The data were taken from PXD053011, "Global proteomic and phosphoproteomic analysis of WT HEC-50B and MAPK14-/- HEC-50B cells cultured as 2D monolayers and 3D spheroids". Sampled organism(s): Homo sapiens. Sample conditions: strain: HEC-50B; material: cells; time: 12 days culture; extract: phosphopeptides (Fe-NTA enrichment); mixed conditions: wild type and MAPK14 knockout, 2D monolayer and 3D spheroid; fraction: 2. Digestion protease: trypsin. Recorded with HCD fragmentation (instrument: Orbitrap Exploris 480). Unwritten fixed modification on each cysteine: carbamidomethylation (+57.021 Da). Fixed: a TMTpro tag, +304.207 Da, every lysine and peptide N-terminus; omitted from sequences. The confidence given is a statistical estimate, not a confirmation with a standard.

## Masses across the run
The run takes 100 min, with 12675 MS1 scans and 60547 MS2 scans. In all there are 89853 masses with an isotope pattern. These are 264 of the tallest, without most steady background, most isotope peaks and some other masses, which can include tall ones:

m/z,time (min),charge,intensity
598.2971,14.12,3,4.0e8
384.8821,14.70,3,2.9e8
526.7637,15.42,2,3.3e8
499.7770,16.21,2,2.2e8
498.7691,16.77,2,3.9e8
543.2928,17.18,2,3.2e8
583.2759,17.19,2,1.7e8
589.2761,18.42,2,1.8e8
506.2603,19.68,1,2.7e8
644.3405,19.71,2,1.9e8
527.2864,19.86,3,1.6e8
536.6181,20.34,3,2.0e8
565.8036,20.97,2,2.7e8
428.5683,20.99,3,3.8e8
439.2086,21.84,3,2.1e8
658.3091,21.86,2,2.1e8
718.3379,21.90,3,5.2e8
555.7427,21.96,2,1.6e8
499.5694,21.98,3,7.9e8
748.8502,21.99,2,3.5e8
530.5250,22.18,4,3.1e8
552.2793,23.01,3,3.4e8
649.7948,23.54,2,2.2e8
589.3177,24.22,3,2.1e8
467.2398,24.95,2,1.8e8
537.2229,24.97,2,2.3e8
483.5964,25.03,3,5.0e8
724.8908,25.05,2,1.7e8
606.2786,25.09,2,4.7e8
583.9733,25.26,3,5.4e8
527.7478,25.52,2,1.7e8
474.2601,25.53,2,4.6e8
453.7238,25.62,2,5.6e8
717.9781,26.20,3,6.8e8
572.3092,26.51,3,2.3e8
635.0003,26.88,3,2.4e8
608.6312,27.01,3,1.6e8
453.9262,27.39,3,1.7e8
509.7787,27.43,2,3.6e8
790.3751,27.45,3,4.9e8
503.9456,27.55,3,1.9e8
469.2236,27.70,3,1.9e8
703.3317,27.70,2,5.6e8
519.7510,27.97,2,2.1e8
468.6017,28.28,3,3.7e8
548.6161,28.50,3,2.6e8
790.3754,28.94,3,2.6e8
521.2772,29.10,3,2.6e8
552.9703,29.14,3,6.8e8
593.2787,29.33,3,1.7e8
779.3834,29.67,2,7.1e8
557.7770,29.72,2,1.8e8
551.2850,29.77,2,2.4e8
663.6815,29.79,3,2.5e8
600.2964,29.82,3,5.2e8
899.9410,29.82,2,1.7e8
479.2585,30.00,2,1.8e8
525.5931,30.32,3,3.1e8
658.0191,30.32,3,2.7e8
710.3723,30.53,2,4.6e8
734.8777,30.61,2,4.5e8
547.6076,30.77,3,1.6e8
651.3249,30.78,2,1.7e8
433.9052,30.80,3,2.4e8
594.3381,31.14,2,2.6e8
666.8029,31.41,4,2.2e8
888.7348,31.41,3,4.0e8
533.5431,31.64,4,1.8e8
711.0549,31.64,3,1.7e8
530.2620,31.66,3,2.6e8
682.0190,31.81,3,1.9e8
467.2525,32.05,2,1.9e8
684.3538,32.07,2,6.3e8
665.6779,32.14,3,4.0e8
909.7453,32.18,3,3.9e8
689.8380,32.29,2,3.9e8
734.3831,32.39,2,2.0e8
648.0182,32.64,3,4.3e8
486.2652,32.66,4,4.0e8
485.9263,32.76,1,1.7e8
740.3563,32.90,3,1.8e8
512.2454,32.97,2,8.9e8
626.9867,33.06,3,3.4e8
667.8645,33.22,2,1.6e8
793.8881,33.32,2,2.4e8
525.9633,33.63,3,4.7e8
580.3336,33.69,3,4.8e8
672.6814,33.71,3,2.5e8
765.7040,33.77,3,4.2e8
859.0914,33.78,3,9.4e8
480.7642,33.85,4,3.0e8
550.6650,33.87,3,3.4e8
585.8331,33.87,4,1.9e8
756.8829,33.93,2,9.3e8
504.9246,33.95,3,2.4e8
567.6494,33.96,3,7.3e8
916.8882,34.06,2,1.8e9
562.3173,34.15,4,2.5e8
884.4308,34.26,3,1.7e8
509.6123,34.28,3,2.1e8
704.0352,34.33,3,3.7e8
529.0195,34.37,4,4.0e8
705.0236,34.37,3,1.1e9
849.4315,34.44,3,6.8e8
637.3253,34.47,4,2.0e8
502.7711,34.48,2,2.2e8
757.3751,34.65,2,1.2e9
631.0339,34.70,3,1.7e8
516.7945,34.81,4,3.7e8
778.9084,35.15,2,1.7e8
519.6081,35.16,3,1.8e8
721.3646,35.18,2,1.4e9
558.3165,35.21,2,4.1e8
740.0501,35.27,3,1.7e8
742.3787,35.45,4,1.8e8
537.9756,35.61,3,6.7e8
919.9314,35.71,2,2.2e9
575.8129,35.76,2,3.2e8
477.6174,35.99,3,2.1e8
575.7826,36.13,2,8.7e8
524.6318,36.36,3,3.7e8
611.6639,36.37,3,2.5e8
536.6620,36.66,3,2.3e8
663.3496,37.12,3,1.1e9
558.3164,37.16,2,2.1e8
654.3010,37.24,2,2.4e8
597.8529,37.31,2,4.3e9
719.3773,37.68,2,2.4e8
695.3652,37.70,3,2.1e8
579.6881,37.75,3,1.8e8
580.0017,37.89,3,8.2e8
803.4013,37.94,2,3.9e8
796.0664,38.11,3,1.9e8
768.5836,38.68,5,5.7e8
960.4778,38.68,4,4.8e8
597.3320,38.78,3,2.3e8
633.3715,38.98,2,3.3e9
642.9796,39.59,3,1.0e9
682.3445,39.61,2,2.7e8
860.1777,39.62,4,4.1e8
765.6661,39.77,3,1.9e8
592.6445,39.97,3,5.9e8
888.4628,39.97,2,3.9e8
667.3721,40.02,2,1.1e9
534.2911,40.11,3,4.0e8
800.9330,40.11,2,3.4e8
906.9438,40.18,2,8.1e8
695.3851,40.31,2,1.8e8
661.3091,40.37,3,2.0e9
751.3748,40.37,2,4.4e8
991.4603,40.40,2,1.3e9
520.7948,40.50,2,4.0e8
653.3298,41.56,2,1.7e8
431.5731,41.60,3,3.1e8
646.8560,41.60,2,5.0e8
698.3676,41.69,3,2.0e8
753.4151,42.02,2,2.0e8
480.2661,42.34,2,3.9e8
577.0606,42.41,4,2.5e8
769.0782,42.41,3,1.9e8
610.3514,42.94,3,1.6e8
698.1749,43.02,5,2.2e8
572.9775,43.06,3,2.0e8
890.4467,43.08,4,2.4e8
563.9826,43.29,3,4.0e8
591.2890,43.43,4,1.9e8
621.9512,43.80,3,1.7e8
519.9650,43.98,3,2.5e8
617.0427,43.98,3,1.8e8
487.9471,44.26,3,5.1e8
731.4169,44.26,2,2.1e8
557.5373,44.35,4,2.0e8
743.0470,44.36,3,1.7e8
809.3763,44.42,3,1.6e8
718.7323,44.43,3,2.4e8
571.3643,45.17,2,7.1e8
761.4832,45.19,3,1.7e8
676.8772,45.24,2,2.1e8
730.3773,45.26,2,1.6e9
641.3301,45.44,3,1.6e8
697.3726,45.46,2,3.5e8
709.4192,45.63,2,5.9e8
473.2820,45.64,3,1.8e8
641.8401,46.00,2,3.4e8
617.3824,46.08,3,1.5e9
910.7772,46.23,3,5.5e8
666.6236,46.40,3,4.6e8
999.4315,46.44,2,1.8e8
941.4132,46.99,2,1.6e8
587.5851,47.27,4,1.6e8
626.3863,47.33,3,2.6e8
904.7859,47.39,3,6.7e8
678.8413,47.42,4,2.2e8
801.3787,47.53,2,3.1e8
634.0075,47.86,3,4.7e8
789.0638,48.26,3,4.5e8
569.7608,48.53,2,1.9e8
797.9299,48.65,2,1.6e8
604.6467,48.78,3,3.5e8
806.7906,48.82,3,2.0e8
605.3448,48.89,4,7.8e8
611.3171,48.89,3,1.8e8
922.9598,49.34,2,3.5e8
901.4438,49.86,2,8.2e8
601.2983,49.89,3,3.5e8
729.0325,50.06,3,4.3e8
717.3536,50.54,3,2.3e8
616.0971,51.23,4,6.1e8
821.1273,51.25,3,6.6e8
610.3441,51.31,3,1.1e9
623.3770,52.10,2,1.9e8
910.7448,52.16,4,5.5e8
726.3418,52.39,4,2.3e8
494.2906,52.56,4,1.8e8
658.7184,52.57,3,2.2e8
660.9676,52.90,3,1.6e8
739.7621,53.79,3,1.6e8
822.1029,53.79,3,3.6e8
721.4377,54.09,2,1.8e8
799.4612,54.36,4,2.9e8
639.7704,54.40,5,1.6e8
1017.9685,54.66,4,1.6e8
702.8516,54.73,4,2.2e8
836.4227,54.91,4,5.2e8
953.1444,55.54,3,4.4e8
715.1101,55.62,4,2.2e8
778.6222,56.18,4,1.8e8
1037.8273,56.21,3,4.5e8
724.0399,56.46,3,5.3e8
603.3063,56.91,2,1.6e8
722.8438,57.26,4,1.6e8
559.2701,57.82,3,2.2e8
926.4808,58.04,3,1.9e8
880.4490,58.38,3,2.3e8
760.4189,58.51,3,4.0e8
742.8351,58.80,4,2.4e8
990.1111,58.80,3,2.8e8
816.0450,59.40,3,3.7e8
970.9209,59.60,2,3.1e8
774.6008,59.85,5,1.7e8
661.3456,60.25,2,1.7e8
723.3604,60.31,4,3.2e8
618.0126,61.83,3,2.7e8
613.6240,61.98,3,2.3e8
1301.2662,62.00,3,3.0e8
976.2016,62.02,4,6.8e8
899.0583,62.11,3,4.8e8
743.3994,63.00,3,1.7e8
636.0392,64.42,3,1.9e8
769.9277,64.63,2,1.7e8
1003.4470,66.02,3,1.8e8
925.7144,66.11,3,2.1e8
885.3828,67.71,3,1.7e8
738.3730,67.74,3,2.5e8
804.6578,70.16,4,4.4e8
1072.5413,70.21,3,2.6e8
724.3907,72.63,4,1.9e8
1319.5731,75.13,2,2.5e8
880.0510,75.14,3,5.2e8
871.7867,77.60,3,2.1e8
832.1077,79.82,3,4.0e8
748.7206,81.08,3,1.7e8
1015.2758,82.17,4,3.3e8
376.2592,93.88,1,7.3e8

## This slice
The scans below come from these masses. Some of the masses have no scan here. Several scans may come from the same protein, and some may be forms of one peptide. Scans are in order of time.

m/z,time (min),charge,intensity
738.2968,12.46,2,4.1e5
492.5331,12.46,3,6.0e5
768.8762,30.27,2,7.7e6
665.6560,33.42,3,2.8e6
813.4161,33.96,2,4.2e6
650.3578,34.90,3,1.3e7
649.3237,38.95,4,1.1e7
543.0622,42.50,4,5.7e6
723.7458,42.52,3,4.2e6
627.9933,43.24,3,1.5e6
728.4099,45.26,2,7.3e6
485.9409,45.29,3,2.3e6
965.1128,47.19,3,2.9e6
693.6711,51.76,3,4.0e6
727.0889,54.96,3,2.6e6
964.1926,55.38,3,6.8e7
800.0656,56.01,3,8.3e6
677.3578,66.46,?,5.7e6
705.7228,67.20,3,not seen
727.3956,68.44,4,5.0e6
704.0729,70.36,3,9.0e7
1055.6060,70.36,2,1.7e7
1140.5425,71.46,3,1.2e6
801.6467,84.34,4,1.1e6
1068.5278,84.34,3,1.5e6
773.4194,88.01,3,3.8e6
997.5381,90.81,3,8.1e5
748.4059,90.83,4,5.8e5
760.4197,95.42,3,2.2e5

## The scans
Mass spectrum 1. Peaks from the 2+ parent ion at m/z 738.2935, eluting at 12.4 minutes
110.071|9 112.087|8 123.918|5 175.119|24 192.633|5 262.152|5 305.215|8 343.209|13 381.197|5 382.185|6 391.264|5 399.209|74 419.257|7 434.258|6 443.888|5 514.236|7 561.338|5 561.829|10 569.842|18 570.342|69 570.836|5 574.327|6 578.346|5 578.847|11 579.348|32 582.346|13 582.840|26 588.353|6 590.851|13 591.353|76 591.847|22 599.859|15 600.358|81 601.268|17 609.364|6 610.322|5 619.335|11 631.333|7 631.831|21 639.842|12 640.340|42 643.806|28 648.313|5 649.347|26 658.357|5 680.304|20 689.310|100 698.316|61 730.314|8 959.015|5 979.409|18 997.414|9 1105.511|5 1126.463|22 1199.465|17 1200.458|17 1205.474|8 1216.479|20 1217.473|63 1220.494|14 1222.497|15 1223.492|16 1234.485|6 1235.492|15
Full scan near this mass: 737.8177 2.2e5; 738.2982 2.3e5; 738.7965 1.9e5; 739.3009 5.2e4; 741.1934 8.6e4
Top hit: NCS(+79.97)ESDHSR (prob. 90%)
Peaks accounted for:
* 110.071 = imm(H)
* 112.087 = imm(R-NH3)
* 175.119 = y1
* 262.152 = y2
* 305.215 = tag ion
* 381.197 = y3-H2O
* 382.185 = y3-NH3
* 391.264 = a1
* 399.209 = y3
* 419.257 = b1
* 514.236 = y4
* 601.268 = y5
* 648.313 = b3-H3PO4
* 689.310 = prec-H3PO4++
* 730.314 = y6
* 979.409 = b6-H3PO4

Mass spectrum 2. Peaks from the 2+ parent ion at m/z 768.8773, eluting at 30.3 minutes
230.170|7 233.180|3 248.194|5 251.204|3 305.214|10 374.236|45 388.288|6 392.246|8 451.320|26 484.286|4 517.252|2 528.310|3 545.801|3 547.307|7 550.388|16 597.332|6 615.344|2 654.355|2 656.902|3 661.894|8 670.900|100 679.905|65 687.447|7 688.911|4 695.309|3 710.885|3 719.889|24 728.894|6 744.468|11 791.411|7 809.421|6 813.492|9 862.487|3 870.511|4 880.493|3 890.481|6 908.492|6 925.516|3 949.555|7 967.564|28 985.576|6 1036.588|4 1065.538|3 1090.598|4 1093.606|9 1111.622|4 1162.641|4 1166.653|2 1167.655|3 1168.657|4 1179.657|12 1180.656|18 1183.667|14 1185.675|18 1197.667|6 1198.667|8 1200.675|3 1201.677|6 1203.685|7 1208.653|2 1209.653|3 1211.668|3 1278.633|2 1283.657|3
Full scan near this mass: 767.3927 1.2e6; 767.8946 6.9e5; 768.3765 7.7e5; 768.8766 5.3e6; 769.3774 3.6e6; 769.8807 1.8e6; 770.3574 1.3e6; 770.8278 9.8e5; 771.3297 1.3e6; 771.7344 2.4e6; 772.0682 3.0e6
Top hit: S(+79.97)PGS(+79.97)GHVK (prob. 99%)
Peaks accounted for:
* 305.214 = tag ion
* 451.320 = y1
* 484.286 = y7-H3PO4++
* 528.310 = b3-H3PO4
* 550.388 = y2
* 687.447 = y3
* 695.309 = b4-H3PO4
* 719.889 = prec-H3PO4++
* 744.468 = y4
* 813.492 = y5-H3PO4
* 870.511 = y6-H3PO4
* 967.564 = y7-H3PO4
* 1065.538 = y7

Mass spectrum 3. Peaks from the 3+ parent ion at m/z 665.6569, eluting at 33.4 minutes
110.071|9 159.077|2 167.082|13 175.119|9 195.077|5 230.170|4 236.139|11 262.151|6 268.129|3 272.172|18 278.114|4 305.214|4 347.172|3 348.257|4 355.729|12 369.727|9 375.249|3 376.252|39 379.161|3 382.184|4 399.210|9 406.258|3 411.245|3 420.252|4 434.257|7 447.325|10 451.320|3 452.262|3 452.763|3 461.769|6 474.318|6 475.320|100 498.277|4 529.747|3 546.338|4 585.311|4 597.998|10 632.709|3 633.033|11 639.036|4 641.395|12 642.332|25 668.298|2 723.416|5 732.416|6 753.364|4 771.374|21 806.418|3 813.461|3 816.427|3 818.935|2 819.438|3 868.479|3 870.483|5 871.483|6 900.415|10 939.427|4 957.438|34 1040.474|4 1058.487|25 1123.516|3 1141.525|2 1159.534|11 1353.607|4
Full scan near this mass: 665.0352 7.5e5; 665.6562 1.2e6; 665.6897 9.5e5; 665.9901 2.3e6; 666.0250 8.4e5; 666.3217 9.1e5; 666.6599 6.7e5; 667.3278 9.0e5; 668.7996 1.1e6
Top hit: AVPS(+79.97)PTTGEEGSVHSR (prob. 99%)
Peaks accounted for:
* 110.071 = imm(H)
* 159.077 = TG internal
* 175.119 = y1
* 262.151 = y2
* 305.214 = tag ion
* 348.257 = a1
* 376.252 = b1
* 382.184 = y3-NH3
* 399.210 = y3
* 447.325 = a2
* 475.320 = b2
* 498.277 = y4
* 529.747 = y10++
* 585.311 = y5
* 641.395 = b4-H3PO4
* 642.332 = y6
* 753.364 = y7-H2O
* 771.374 = y7
* 900.415 = y8
* 939.427 = y9-H2O
* 957.438 = y9
* 1040.474 = y10-H2O
* 1058.487 = y10
* 1141.525 = y11-H2O
* 1159.534 = y11

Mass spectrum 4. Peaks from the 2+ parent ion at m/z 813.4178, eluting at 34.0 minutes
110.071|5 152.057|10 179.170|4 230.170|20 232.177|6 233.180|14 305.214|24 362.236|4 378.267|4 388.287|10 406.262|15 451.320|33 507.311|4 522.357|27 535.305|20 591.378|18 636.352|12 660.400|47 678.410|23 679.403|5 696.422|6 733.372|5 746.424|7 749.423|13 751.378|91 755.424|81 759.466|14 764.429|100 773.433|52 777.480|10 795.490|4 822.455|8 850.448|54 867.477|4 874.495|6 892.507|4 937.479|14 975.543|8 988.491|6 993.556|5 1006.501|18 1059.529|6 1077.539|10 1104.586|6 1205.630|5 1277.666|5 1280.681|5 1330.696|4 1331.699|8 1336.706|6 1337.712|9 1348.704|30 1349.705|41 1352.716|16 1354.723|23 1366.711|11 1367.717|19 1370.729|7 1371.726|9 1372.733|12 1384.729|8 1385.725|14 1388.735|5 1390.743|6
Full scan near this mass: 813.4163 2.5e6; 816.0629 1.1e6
Top hit: TETDVSS(+79.97)AK (prob. 99%)
Peaks accounted for:
* 305.214 = tag ion
* 378.267 = a1
* 406.262 = b1
* 451.320 = y1
* 507.311 = a2
* 522.357 = y2
* 535.305 = b2
* 591.378 = y3-H3PO4
* 636.352 = b3
* 678.410 = y4-H3PO4
* 733.372 = b4-H2O
* 751.378 = b4
* 764.429 = prec-H3PO4++
* 777.480 = y5-H3PO4
* 822.455 = a5
* 850.448 = b5
* 892.507 = y6-H3PO4
* 937.479 = b6
* 993.556 = y7-H3PO4
* 1006.501 = b7-H3PO4
* 1077.539 = b8-H3PO4

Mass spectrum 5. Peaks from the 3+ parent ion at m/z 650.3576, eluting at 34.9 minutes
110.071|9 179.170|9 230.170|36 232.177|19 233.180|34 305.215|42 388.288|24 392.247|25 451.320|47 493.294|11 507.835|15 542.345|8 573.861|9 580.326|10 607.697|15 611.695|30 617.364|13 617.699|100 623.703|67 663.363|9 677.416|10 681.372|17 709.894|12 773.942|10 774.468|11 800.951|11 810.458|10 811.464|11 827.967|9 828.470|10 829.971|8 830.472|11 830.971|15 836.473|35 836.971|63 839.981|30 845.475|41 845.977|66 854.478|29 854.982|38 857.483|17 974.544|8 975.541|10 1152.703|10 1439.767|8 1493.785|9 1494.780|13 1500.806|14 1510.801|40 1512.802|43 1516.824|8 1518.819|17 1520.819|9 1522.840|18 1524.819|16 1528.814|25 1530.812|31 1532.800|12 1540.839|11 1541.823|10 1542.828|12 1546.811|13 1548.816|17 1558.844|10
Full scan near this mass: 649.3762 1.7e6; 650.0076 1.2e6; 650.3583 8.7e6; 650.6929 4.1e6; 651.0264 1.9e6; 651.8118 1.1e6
Top hit: STSTSS(+79.97)MKK (prob. 95%) / STSTS(+79.97)SMKK (prob. 5%)
Localization is not certain.
Peaks accounted for, assuming the first:
* 305.215 = tag ion
* 392.247 = b1
* 451.320 = y1
* 493.294 = b2
* 507.835 = y3++
* 542.345 = y4-H3PO4++
* 580.326 = b3
* 617.699 = prec-H3PO4+++
* 663.363 = b4-H2O
* 681.372 = b4

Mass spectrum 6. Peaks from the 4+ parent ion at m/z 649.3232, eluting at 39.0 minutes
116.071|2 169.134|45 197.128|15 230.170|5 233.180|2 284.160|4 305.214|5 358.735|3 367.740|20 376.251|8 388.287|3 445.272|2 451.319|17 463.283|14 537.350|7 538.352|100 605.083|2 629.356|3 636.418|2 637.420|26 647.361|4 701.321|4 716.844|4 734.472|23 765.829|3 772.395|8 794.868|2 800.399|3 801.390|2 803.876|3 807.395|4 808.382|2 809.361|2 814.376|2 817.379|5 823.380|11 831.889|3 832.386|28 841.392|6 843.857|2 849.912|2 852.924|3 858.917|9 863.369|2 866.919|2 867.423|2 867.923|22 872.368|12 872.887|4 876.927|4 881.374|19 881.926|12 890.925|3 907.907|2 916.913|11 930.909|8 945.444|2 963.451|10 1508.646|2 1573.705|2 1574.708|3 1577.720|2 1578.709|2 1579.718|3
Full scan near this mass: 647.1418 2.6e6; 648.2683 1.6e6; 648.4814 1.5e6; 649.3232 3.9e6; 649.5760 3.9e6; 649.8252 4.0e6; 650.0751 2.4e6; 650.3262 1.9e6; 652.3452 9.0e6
Top hit: ASPSCSS(+79.97)PTRDSSGVPVSK (prob. 75%) / ASPSCS(+79.97)SPTRDSSGVPVSK (prob. 20%) / ASPSCSSPT(+79.97)RDSSGVPVSK (prob. 5%)
Localization is not certain.
Peaks accounted for, assuming the first:
* 169.134 = VP-CO internal
* 197.128 = VP internal
* 284.160 = PVS internal
* 305.214 = tag ion
* 358.735 = y4-H2O++
* 367.740 = y4++
* 376.251 = b1
* 445.272 = b2-H2O
* 451.319 = y1
* 463.283 = b2
* 538.352 = y2
* 629.356 = b4-H2O
* 637.420 = y3
* 716.844 = b11-H3PO4++
* 734.472 = y4
* 765.829 = b11++
* 803.876 = b13-H3PO4++
* 807.395 = b5
* 832.386 = b14-H3PO4++
* 843.857 = b13-H2O++
* 872.368 = b14-H2O++
* 881.374 = b14++
* 881.926 = b15-H3PO4++
* 930.909 = b15++
* 963.451 = b7-H3PO4

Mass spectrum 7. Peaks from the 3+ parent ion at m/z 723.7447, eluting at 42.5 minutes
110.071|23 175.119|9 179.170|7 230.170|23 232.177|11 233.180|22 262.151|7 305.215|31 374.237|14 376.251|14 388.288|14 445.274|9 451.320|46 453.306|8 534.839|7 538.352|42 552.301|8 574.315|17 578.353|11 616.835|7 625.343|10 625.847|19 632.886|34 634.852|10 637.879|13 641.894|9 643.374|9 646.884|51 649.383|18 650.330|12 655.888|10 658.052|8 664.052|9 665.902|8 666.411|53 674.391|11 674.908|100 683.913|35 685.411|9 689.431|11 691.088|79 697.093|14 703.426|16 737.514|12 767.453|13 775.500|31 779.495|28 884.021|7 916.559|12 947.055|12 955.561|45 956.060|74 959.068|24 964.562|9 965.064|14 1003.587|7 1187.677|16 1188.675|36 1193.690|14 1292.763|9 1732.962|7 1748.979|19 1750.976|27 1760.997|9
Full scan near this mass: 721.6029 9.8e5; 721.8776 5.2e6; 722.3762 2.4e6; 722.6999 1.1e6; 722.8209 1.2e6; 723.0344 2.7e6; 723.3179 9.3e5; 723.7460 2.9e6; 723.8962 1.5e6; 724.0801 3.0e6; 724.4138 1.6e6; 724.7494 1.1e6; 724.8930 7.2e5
Top hit: KVS(+79.97)YSHIQSK (prob. 99%)
Peaks accounted for:
* 110.071 = imm(H)
* 305.215 = tag ion
* 451.320 = y1
* 453.306 = b3-H3PO4++
* 534.839 = b4-H3PO4++
* 538.352 = y2
* 578.353 = b5-H3PO4++
* 646.884 = b6-H3PO4++
* 649.383 = y3-NH3
* 666.411 = y3
* 691.088 = prec-H3PO4+++
* 703.426 = b7-H3PO4++
* 737.514 = b1
* 767.453 = b8-H3PO4++
* 779.495 = y4
* 916.559 = y5
* 1003.587 = b3
* 1292.763 = b6-H3PO4

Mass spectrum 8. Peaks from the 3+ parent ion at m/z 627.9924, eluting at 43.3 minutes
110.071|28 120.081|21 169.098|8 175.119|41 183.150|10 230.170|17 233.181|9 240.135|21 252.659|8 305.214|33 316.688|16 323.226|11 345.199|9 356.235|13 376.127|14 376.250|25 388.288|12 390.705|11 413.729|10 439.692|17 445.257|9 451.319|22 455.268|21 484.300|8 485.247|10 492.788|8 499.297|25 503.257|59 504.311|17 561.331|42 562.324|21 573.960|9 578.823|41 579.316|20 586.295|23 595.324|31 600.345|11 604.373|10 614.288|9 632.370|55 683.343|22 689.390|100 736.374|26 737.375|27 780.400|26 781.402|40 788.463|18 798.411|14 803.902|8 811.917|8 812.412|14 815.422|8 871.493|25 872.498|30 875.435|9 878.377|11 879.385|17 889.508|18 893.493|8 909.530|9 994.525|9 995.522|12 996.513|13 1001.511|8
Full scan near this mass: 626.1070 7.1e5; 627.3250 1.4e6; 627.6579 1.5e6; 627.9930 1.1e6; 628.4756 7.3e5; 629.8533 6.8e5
Top hit: AGAAGGAS(+79.97)VGGSGLPRGR (prob. 45%) / AGAAGGASVGGS(+79.97)GLPRGR (prob. 40%)
Localization is not certain.
Peaks accounted for, assuming the first:
* 175.119 = y1
* 305.214 = tag ion
* 376.250 = b1
* 504.311 = b3
* 604.373 = a5
* 632.370 = b5
* 689.390 = b6

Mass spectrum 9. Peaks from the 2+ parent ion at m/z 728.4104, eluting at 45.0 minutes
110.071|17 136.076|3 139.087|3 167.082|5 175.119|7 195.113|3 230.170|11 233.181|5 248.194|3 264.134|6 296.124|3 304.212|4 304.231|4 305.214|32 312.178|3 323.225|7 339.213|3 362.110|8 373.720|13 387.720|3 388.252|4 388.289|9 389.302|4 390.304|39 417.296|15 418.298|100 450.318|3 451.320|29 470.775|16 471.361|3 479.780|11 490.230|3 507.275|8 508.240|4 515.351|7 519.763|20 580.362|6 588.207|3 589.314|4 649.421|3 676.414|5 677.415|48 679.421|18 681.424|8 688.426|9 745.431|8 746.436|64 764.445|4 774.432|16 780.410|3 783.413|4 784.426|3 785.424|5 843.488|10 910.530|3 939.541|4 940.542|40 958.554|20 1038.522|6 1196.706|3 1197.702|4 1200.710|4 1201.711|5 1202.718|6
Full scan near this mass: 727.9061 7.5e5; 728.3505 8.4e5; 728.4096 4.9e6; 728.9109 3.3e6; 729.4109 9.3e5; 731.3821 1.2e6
Top hit: LPPS(+79.97)PEK (prob. 99%)
Peaks accounted for:
* 195.113 = PP internal
* 305.214 = tag ion
* 362.110 = PPS(+79.97) internal
* 373.720 = y4-H3PO4++
* 390.304 = a1
* 418.298 = b1
* 451.320 = y1
* 470.775 = y6-H3PO4++
* 515.351 = b2
* 519.763 = y6++
* 580.362 = y2
* 588.207 = PPS(+79.97)PE internal
* 677.415 = y3
* 679.421 = prec-H3PO4++
* 681.424 = b4-H3PO4
* 746.436 = y4-H3PO4
* 843.488 = y5-H3PO4
* 940.542 = y6-H3PO4
* 1038.522 = y6

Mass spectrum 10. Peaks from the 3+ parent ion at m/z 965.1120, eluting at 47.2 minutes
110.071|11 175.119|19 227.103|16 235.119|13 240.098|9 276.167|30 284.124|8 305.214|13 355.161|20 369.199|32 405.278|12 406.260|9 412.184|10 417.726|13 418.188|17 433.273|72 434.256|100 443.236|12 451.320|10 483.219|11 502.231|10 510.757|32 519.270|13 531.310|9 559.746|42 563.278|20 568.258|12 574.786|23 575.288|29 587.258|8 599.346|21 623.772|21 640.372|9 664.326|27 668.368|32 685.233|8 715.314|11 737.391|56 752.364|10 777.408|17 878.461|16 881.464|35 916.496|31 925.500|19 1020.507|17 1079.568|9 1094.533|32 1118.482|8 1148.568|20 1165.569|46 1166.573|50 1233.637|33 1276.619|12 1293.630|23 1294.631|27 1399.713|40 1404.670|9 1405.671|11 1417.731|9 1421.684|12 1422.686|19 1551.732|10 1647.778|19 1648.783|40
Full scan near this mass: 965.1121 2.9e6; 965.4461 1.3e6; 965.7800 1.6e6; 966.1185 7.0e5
Top hit: EPHS(+79.97)PADQPEQQAESTLTSAETR (prob. 99%)
Peaks accounted for:
* 110.071 = imm(H)
* 175.119 = y1
* 227.103 = PE internal
* 235.119 = PH internal
* 276.167 = y2
* 284.124 = PAD internal
* 305.214 = tag ion
* 355.161 = QPE internal
* 369.199 = b4-H3PO4++
* 406.260 = a1
* 412.184 = PADQ internal
* 417.726 = b5-H3PO4++
* 418.188 = b4++
* 434.256 = b1
* 483.219 = QPEQ internal
* 502.231 = b6++
* 510.757 = b7-H3PO4++
* 531.310 = b2
* 559.746 = b7++
* 563.278 = y5
* 574.786 = b8-H3PO4++
* 575.288 = b8-H3PO4++ iso1
* 623.772 = b8++
* 640.372 = a3
* 664.326 = y6
* 668.368 = b3
* 685.233 = PHS(+79.97)PAD internal
* 737.391 = b4-H3PO4
* 777.408 = y7
* 878.461 = y8
* 1020.507 = b7-H3PO4
* 1094.533 = y10
* 1118.482 = b7
* 1148.568 = b8-H3PO4
* 1165.569 = y11
* 1166.573 = y11 iso1
* 1293.630 = y12
* 1294.631 = y12 iso1
* 1404.670 = y13-NH3
* 1405.671 = y13-NH3 iso1
* 1421.684 = y13
* 1422.686 = y13 iso1
* 1647.778 = y15

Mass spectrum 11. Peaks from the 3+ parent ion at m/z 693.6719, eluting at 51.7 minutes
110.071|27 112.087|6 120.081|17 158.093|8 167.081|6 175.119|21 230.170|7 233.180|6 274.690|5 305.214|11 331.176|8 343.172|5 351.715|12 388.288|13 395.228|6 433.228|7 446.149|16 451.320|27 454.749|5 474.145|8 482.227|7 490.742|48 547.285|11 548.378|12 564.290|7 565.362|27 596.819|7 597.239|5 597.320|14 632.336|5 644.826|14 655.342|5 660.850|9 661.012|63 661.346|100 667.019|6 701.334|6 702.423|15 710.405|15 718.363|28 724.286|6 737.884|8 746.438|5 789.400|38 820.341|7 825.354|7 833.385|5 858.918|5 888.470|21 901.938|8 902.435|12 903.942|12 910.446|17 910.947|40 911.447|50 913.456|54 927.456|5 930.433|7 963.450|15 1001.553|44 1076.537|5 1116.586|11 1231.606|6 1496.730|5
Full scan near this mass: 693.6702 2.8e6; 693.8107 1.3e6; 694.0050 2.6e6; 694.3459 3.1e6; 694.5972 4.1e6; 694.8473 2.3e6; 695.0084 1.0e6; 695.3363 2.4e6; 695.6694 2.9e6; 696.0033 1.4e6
Top hit: YGS(+79.97)RDDLVAGPGFGGAR (prob. 99%)
Peaks accounted for:
* 112.087 = imm(R-NH3)
* 120.081 = imm(F)
* 158.093 = y1-NH3
* 175.119 = y1
* 305.214 = tag ion
* 331.176 = y7++
* 343.172 = y4-NH3
* 433.228 = b5-H3PO4++
* 490.742 = b6-H3PO4++
* 547.285 = b7-H3PO4++
* 564.290 = y6
* 596.819 = b8-H3PO4++
* 632.336 = b9-H3PO4++
* 660.850 = b10-H3PO4++
* 661.012 = prec-H3PO4+++
* 661.346 = y7
* 701.334 = y8-NH3
* 718.363 = y8
* 737.884 = b12-H3PO4++
* 789.400 = y9
* 888.470 = y10
* 1001.553 = y11
* 1116.586 = y12
* 1231.606 = y13

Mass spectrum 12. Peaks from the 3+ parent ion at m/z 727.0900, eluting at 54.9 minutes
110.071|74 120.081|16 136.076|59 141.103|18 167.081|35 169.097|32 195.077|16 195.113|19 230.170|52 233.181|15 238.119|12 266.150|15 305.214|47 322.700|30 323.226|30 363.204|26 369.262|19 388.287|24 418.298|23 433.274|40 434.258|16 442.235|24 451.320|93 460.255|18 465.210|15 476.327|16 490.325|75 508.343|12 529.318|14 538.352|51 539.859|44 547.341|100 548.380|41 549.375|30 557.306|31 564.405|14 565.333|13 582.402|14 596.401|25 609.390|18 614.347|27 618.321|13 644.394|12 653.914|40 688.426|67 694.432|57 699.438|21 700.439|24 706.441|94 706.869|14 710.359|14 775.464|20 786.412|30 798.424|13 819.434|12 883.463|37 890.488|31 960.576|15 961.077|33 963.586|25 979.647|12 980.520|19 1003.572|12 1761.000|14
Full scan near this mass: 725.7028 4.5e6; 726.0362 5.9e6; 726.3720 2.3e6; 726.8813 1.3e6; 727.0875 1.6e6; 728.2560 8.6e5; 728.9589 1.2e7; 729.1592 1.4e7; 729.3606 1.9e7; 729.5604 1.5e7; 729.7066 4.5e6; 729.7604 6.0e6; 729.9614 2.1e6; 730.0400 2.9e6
Top hit: KIEVLDS(+79.97)PASK (prob. 99%)
Peaks accounted for:
* 305.214 = tag ion
* 369.262 = b1++
* 451.320 = y1
* 490.325 = b3++
* 538.352 = y2
* 539.859 = b4++
* 596.401 = b5++
* 609.390 = y3
* 653.914 = b6++
* 688.426 = y4-H2O
* 694.432 = prec-H3PO4+++
* 706.441 = y4
* 775.464 = y5-H3PO4
* 890.488 = y6-H3PO4
* 979.647 = b3
* 1003.572 = y7-H3PO4

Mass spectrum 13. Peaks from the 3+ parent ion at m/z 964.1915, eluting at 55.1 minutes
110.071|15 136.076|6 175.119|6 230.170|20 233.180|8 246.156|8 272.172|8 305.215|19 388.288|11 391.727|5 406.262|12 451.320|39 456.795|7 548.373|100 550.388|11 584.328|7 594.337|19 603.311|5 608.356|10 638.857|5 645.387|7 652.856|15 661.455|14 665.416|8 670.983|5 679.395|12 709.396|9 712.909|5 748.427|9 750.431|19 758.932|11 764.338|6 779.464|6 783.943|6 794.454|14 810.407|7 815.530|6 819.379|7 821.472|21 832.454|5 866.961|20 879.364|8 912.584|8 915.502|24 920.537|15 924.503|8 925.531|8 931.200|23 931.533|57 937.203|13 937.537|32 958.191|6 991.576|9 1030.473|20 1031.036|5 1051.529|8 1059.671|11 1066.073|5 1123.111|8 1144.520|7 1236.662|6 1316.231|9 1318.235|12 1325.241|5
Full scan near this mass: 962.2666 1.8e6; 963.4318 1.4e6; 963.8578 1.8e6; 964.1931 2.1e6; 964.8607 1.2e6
Top hit: TTTAAAVASTGPSSRS(+79.97)PSTLLPK as its M+1 isotope (prob. 90%)
Peaks accounted for:
* 305.215 = tag ion
* 406.262 = b1
* 451.320 = y1
* 548.373 = y2
* 608.356 = b3
* 661.455 = y3
* 679.395 = b4
* 750.431 = b5
* 821.472 = b6
* 832.454 = b15++
* 866.961 = b16-H3PO4++
* 920.537 = b7
* 931.200 = prec-H3PO4+++
* 931.533 = prec-H3PO4+++ iso1
* 958.191 = prec-NH3+++
* 991.576 = b8
* 1059.671 = y7
* 1066.073 = b20-H3PO4++
* 1236.662 = b11

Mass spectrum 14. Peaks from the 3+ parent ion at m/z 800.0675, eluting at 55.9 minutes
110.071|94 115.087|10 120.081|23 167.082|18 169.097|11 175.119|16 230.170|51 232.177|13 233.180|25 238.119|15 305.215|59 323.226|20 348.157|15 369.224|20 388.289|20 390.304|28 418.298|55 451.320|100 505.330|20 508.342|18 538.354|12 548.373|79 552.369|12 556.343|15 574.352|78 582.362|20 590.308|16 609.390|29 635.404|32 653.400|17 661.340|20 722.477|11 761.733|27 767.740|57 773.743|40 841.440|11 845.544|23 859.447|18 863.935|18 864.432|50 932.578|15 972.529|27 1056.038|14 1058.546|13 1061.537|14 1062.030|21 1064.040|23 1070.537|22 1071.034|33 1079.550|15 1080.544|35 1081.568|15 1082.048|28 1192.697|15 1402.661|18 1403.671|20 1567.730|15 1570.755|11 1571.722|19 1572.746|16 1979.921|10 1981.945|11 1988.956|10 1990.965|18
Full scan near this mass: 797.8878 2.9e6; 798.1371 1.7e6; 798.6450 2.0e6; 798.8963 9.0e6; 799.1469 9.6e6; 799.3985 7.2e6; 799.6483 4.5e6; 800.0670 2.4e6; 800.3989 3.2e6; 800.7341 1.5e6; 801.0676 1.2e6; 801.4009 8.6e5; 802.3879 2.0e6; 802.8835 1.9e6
Top hit: ISS(+79.97)PARPCSFEEAMK (prob. 99%)
Peaks accounted for:
* 120.081 = imm(F)
* 305.215 = tag ion
* 390.304 = a1
* 418.298 = b1
* 451.320 = y1
* 505.330 = b2
* 574.352 = b3-H3PO4
* 582.362 = y2
* 653.400 = y3
* 863.935 = y12++
* 1058.546 = y6
* 1402.661 = y9
* 1403.671 = y9 iso1

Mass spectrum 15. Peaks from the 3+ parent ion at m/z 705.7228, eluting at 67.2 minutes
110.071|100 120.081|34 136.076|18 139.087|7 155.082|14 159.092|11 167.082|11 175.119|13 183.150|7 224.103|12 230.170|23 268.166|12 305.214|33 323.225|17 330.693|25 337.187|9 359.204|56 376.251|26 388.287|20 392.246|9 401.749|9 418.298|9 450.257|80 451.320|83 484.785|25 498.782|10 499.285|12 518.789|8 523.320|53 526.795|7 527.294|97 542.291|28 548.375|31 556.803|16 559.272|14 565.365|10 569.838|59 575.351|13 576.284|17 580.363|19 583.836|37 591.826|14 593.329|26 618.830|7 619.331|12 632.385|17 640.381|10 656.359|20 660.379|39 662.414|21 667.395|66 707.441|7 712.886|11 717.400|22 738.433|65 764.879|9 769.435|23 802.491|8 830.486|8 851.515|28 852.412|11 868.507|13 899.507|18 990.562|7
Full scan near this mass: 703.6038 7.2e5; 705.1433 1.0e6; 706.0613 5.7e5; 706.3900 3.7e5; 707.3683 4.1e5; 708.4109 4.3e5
Top hit: AFHGIS(+79.97)PGLLASEK (prob. 99%)
Peaks accounted for:
* 110.071 = imm(H)
* 120.081 = imm(F)
* 155.082 = PG internal
* 268.166 = PGL internal
* 305.214 = tag ion
* 330.693 = b3++
* 359.204 = b4++
* 376.251 = b1
* 450.257 = b6-H3PO4++
* 451.320 = y1
* 498.782 = b7-H3PO4++
* 499.285 = b7-H3PO4++ iso1
* 523.320 = b2
* 527.294 = b8-H3PO4++
* 576.284 = b8++
* 580.363 = y2
* 583.836 = b9-H3PO4++
* 632.385 = a3
* 640.381 = b10-H3PO4++
* 660.379 = b3
* 667.395 = y3
* 717.400 = b4
* 738.433 = y4
* 802.491 = a5
* 830.486 = b5
* 851.515 = y5
* 899.507 = b6-H3PO4

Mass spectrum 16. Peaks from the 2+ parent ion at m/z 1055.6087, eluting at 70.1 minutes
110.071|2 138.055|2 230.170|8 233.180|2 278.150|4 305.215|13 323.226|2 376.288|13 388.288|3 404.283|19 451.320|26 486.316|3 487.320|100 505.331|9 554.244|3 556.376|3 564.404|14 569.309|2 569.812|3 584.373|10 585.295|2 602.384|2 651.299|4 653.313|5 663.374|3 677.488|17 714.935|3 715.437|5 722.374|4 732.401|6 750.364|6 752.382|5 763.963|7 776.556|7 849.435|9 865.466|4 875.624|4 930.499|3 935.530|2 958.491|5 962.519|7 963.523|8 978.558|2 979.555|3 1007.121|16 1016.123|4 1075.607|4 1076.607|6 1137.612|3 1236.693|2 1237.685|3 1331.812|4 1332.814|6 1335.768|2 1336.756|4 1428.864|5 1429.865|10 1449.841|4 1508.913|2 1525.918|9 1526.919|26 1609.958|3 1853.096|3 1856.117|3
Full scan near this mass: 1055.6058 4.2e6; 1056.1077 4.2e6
Top hit: VT(+79.97)PPPETEVVLIK (prob. 99%)
Peaks accounted for:
* 305.215 = tag ion
* 376.288 = a1
* 404.283 = b1
* 451.320 = y1
* 487.320 = b2-H3PO4
* 554.244 = PPETE internal
* 564.404 = y2
* 584.373 = b3-H3PO4
* 585.295 = b2
* 651.299 = PPPETE internal
* 653.313 = PPETEV internal
* 677.488 = y3
* 714.935 = y10++
* 715.437 = y10++ iso1
* 776.556 = y4
* 875.624 = y5
* 1137.612 = b8-H3PO4
* 1331.812 = y9
* 1428.864 = y10
* 1525.918 = y11

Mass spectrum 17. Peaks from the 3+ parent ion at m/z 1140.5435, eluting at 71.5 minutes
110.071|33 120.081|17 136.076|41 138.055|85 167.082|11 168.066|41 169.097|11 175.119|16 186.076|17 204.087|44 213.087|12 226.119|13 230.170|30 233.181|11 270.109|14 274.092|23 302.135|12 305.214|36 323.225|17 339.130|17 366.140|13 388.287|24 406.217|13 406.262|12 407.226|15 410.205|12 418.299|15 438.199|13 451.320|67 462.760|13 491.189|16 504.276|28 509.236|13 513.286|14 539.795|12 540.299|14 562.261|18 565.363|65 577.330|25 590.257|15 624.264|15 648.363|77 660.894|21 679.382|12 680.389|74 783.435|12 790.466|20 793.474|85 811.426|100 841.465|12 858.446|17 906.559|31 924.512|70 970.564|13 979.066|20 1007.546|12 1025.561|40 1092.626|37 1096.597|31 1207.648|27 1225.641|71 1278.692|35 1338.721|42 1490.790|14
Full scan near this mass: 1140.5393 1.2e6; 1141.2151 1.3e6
Top hit: TGNAYLTAELST(+79.97)PDGS(+79.97)VADGEILDNK (prob. 80%) / TGNAYLTAELS(+79.97)TPDGS(+79.97)VADGEILDNK (prob. 10%) / TGNAYLTAELS(+79.97)T(+79.97)PDGSVADGEILDNK (prob. 10%)
Localization is not certain.
Peaks accounted for, assuming the first:
* 136.076 = imm(Y)
* 213.087 = PD internal
* 270.109 = PDG internal
* 302.135 = TAE internal
* 305.214 = tag ion
* 406.262 = b1
* 451.320 = y1
* 565.363 = y2
* 577.330 = b3
* 648.363 = b4
* 680.389 = y3
* 783.435 = a5
* 793.474 = y4
* 811.426 = b5
* 858.446 = y14-H3PO4++
* 906.559 = y5
* 924.512 = b6
* 1007.546 = b7-H2O
* 1025.561 = b7
* 1092.626 = y7
* 1096.597 = b8
* 1207.648 = y8
* 1225.641 = b9
* 1278.692 = y9
* 1338.721 = b10

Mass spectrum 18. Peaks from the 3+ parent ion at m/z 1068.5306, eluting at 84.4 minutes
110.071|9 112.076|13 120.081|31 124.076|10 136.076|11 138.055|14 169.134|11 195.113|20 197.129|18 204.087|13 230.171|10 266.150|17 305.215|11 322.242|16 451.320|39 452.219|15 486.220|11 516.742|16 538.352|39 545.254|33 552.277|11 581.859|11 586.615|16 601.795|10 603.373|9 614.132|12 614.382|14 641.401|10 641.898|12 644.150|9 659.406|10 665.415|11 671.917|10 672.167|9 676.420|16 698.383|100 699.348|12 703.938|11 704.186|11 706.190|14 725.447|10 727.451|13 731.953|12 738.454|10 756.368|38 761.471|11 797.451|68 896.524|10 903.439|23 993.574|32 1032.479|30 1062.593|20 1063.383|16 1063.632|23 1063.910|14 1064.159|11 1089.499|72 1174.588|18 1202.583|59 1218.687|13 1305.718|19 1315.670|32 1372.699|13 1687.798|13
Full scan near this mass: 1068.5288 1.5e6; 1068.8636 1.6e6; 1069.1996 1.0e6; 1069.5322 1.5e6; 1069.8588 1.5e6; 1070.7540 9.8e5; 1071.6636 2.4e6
Top hit: SCFGFEGLLGAEDLSGVS(+79.97)PVVCSK (prob. 99%)
Peaks accounted for:
* 120.081 = imm(F)
* 169.134 = PV-CO internal
* 197.129 = PV internal
* 305.215 = tag ion
* 451.320 = y1
* 538.352 = y2
* 552.277 = b2
* 698.383 = y3
* 699.348 = b3
* 756.368 = b4
* 797.451 = y4
* 896.524 = y5
* 903.439 = b5
* 993.574 = y6
* 1032.479 = b6
* 1062.593 = y7-H3PO4
* 1089.499 = b7
* 1174.588 = a8
* 1202.583 = b8
* 1218.687 = y9-H3PO4
* 1305.718 = y10-H3PO4
* 1315.670 = b9
* 1372.699 = b10
* 1687.798 = b13

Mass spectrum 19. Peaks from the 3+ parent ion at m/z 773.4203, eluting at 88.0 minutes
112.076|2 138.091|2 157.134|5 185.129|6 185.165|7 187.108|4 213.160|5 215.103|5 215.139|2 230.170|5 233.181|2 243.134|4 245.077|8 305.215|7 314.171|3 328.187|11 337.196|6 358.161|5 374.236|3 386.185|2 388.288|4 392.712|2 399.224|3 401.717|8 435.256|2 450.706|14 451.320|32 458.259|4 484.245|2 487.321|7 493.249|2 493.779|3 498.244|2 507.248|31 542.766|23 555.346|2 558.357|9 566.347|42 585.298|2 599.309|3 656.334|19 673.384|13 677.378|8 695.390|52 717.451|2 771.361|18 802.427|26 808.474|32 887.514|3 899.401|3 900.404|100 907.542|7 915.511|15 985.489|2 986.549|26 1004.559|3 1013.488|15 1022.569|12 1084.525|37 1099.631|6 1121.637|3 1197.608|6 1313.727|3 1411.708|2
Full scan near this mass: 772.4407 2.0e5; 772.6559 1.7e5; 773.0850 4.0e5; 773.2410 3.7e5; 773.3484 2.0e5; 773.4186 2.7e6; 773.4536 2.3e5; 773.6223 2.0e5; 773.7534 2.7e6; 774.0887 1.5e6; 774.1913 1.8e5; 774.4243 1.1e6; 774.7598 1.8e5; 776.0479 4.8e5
Top hit: S(+79.97)LADELALVDVLEDK (prob. 99%)
Peaks accounted for:
* 157.134 = LA-CO internal
* 185.129 = LA internal
* 185.165 = LV-CO internal
* 187.108 = VD-CO internal
* 213.160 = LV internal
* 215.103 = VD internal
* 215.139 = EL-CO internal
* 243.134 = EL internal
* 245.077 = DE internal
* 305.215 = tag ion
* 314.171 = ELA internal
* 328.187 = LVD internal
* 358.161 = DEL internal
* 399.224 = ALVD internal
* 451.320 = y1
* 487.321 = b2-H3PO4
* 558.357 = b3-H3PO4
* 566.347 = y2
* 585.298 = b2
* 656.334 = b3
* 673.384 = b4-H3PO4
* 677.378 = y3-H2O
* 695.390 = y3
* 771.361 = b4
* 802.427 = b5-H3PO4
* 808.474 = y4
* 900.404 = b5
* 907.542 = y5
* 915.511 = b6-H3PO4
* 985.489 = a6
* 986.549 = b7-H3PO4
* 1004.559 = y6-H2O
* 1013.488 = b6
* 1022.569 = y6
* 1084.525 = b7
* 1099.631 = b8-H3PO4
* 1121.637 = y7
* 1197.608 = b8
* 1313.727 = b10-H3PO4
* 1411.708 = b10

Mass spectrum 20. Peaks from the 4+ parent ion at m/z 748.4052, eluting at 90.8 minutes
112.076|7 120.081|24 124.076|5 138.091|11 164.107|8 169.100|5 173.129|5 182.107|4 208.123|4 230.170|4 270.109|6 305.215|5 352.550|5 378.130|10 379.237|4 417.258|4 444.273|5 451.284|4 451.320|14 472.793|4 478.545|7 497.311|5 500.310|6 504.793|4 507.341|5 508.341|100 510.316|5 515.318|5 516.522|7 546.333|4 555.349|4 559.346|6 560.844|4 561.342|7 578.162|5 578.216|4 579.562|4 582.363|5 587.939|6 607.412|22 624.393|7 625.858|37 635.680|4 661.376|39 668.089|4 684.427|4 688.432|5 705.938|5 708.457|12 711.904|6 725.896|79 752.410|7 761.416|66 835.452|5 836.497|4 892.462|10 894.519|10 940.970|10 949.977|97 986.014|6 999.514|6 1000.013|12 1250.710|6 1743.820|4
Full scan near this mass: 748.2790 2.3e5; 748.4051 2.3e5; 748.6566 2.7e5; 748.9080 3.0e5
Top hit: RDFIATLEAEAFDDVVGETVGK (prob. 99%)
Peaks accounted for:
* 120.081 = imm(F)
* 305.215 = tag ion
* 378.130 = FDD internal
* 451.320 = y1
* 504.793 = b6++
* 508.341 = y2
* 561.342 = b7++
* 607.412 = y3
* 625.858 = b8++
* 661.376 = b9++
* 708.457 = y4
* 725.896 = b10++
* 752.410 = b11-H2O++
* 761.416 = b11++
* 836.497 = b4
* 892.462 = b13++
* 894.519 = y6
* 940.970 = b14-H2O++
* 949.977 = b14++
* 999.514 = b15++
* 1000.013 = b15++ iso1
* 1250.710 = b8

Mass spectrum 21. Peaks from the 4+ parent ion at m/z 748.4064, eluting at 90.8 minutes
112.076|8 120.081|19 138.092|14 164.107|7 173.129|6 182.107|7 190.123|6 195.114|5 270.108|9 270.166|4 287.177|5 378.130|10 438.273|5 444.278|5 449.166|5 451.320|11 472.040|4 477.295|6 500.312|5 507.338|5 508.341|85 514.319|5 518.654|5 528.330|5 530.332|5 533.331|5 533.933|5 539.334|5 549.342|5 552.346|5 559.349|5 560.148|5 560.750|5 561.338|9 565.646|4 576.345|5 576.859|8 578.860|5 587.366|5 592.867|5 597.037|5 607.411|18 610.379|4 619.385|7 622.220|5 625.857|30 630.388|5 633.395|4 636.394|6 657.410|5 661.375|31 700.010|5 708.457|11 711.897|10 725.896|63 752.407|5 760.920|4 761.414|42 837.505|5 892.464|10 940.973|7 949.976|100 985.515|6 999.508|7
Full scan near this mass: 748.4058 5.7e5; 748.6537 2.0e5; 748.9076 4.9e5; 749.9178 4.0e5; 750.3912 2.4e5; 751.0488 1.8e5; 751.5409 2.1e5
The same precursor as scan 20 and at about the same time. Shared peaks include scan 20's b11++, b13++, b14++, b15++, y1, y2, y3 and y4.
Top hit: RDFIATLEAEAFDDVVGETVGK (prob. 99%)
Peaks accounted for:
* 120.081 = imm(F)
* 378.130 = FDD internal
* 449.166 = AFDD internal
* 451.320 = y1
* 508.341 = y2
* 561.338 = b7++
* 576.345 = b2
* 607.411 = y3
* 625.857 = b8++
* 661.375 = b9++
* 708.457 = y4
* 725.896 = b10++
* 752.407 = b11-H2O++
* 761.414 = b11++
* 837.505 = y5
* 892.464 = b13++
* 940.973 = b14-H2O++
* 949.976 = b14++
* 999.508 = b15++

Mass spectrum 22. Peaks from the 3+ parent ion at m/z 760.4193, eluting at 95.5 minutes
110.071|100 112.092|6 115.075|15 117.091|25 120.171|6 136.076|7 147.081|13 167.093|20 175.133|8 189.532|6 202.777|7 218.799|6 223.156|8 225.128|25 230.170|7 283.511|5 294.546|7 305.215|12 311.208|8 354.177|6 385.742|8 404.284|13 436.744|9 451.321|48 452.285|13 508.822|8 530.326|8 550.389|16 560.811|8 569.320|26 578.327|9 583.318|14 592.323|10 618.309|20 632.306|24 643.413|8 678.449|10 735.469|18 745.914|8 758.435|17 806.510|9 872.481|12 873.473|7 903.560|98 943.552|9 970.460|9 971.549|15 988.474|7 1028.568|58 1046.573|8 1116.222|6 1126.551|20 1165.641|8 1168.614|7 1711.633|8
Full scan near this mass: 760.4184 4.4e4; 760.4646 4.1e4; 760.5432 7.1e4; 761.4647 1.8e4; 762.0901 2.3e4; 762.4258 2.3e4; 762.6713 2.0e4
Top hit: VGS(+79.97)LDNVGHLPAGGAVK (prob. 99%)
Peaks accounted for:
* 110.071 = imm(H)
* 305.215 = tag ion
* 354.177 = PAGGA internal
* 404.284 = b1
* 451.321 = y1
* 452.285 = y7++
* 508.822 = y8++
* 530.326 = b3-H3PO4
* 550.389 = y2
* 583.318 = b9-H3PO4++
* 632.306 = b9++
* 643.413 = b4-H3PO4
* 678.449 = y4
* 735.469 = y5
* 758.435 = b5-H3PO4
* 806.510 = y6
* 872.481 = b6-H3PO4
* 903.560 = y7
* 970.460 = b6
* 971.549 = b7-H3PO4
* 1028.568 = b8-H3PO4
* 1126.551 = b8
* 1165.641 = b9-H3PO4

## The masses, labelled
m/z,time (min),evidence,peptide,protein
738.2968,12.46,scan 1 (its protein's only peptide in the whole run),NCS(+79.97)ESDHSR,IFNGR1 (rests on one peptide)
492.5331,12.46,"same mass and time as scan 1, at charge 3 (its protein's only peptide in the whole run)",NCS(+79.97)ESDHSR,IFNGR1 (rests on one peptide)
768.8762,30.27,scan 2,S(+79.97)PGS(+79.97)GHVK,TRIM2
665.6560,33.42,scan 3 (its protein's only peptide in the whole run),AVPS(+79.97)PTTGEEGSVHSR,NHSL1 (rests on one peptide)
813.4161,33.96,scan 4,TETDVSS(+79.97)AK,MAP4
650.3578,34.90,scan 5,STSTSS(+79.97)MKK (site uncertain),MAP4
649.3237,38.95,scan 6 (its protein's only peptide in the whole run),ASPSCSS(+79.97)PTRDSSGVPVSK (site uncertain),NOPCHAP1 (rests on one peptide)
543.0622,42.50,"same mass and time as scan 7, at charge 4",KVS(+79.97)YSHIQSK,MAP4
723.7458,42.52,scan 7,KVS(+79.97)YSHIQSK,MAP4
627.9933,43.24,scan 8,AGAAGGAS(+79.97)VGGSGLPRGR (site uncertain),ZBTB4
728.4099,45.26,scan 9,LPPS(+79.97)PEK,MAP4
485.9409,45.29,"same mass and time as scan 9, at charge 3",LPPS(+79.97)PEK,MAP4
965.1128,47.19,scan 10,EPHS(+79.97)PADQPEQQAESTLTSAETR,ZNF106
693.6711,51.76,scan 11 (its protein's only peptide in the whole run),YGS(+79.97)RDDLVAGPGFGGAR,ZDHHC8 (rests on one peptide)
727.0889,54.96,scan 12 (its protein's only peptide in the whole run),KIEVLDS(+79.97)PASK,NOPCHAP1 (rests on one peptide)
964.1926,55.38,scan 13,TTTAAAVASTGPSSRS(+79.97)PSTLLPK as its M+1 isotope,MAP4
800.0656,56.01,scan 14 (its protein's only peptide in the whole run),ISS(+79.97)PARPCSFEEAMK,NFAT5 (rests on one peptide)
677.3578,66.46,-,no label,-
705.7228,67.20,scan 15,AFHGIS(+79.97)PGLLASEK,ZBTB4
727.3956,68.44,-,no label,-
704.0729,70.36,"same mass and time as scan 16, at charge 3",VT(+79.97)PPPETEVVLIK,MAP4
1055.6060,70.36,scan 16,VT(+79.97)PPPETEVVLIK,MAP4
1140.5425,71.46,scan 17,TGNAYLTAELST(+79.97)PDGS(+79.97)VADGEILDNK (site uncertain),TRIM2
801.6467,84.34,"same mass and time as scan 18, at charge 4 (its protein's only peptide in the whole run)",SCFGFEGLLGAEDLSGVS(+79.97)PVVCSK,CDCA5 (rests on one peptide)
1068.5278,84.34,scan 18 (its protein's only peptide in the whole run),SCFGFEGLLGAEDLSGVS(+79.97)PVVCSK,CDCA5 (rests on one peptide)
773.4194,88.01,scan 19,S(+79.97)LADELALVDVLEDK,LDHB
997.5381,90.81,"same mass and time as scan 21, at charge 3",RDFIATLEAEAFDDVVGETVGK,MAP4
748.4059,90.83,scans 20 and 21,RDFIATLEAEAFDDVVGETVGK,MAP4
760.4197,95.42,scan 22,VGS(+79.97)LDNVGHLPAGGAVK,MAP4

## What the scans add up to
- Scans 2 and 17: 2 peptides of Tripartite motif-containing protein 2 (TRIM2, Q9C040). These scans cover residues 360-385 and 440-447 of its 744 residues.
- Scans 4, 5, 7, 9, 13, 16, 20, 21 and 22: 8 peptides of Microtubule-associated protein 4 (MAP4, P27816). These scans cover residues 23-44, 324-332, 520-532, 693-699, 810-832, 863-871, 998-1007 and 1071-1087 of its 1152 residues.
- Scans 6 and 12: 2 peptides of NOP protein chaperone 1 (NOPCHAP1, Q8N5I9). These scans cover residues 9-27 and 172-182 of its 185 residues.
- Scans 8 and 15: 2 peptides of Zinc finger and BTB domain-containing protein 4 (ZBTB4, Q9P1Z0). These scans cover residues 386-399 and 676-693 of its 1013 residues.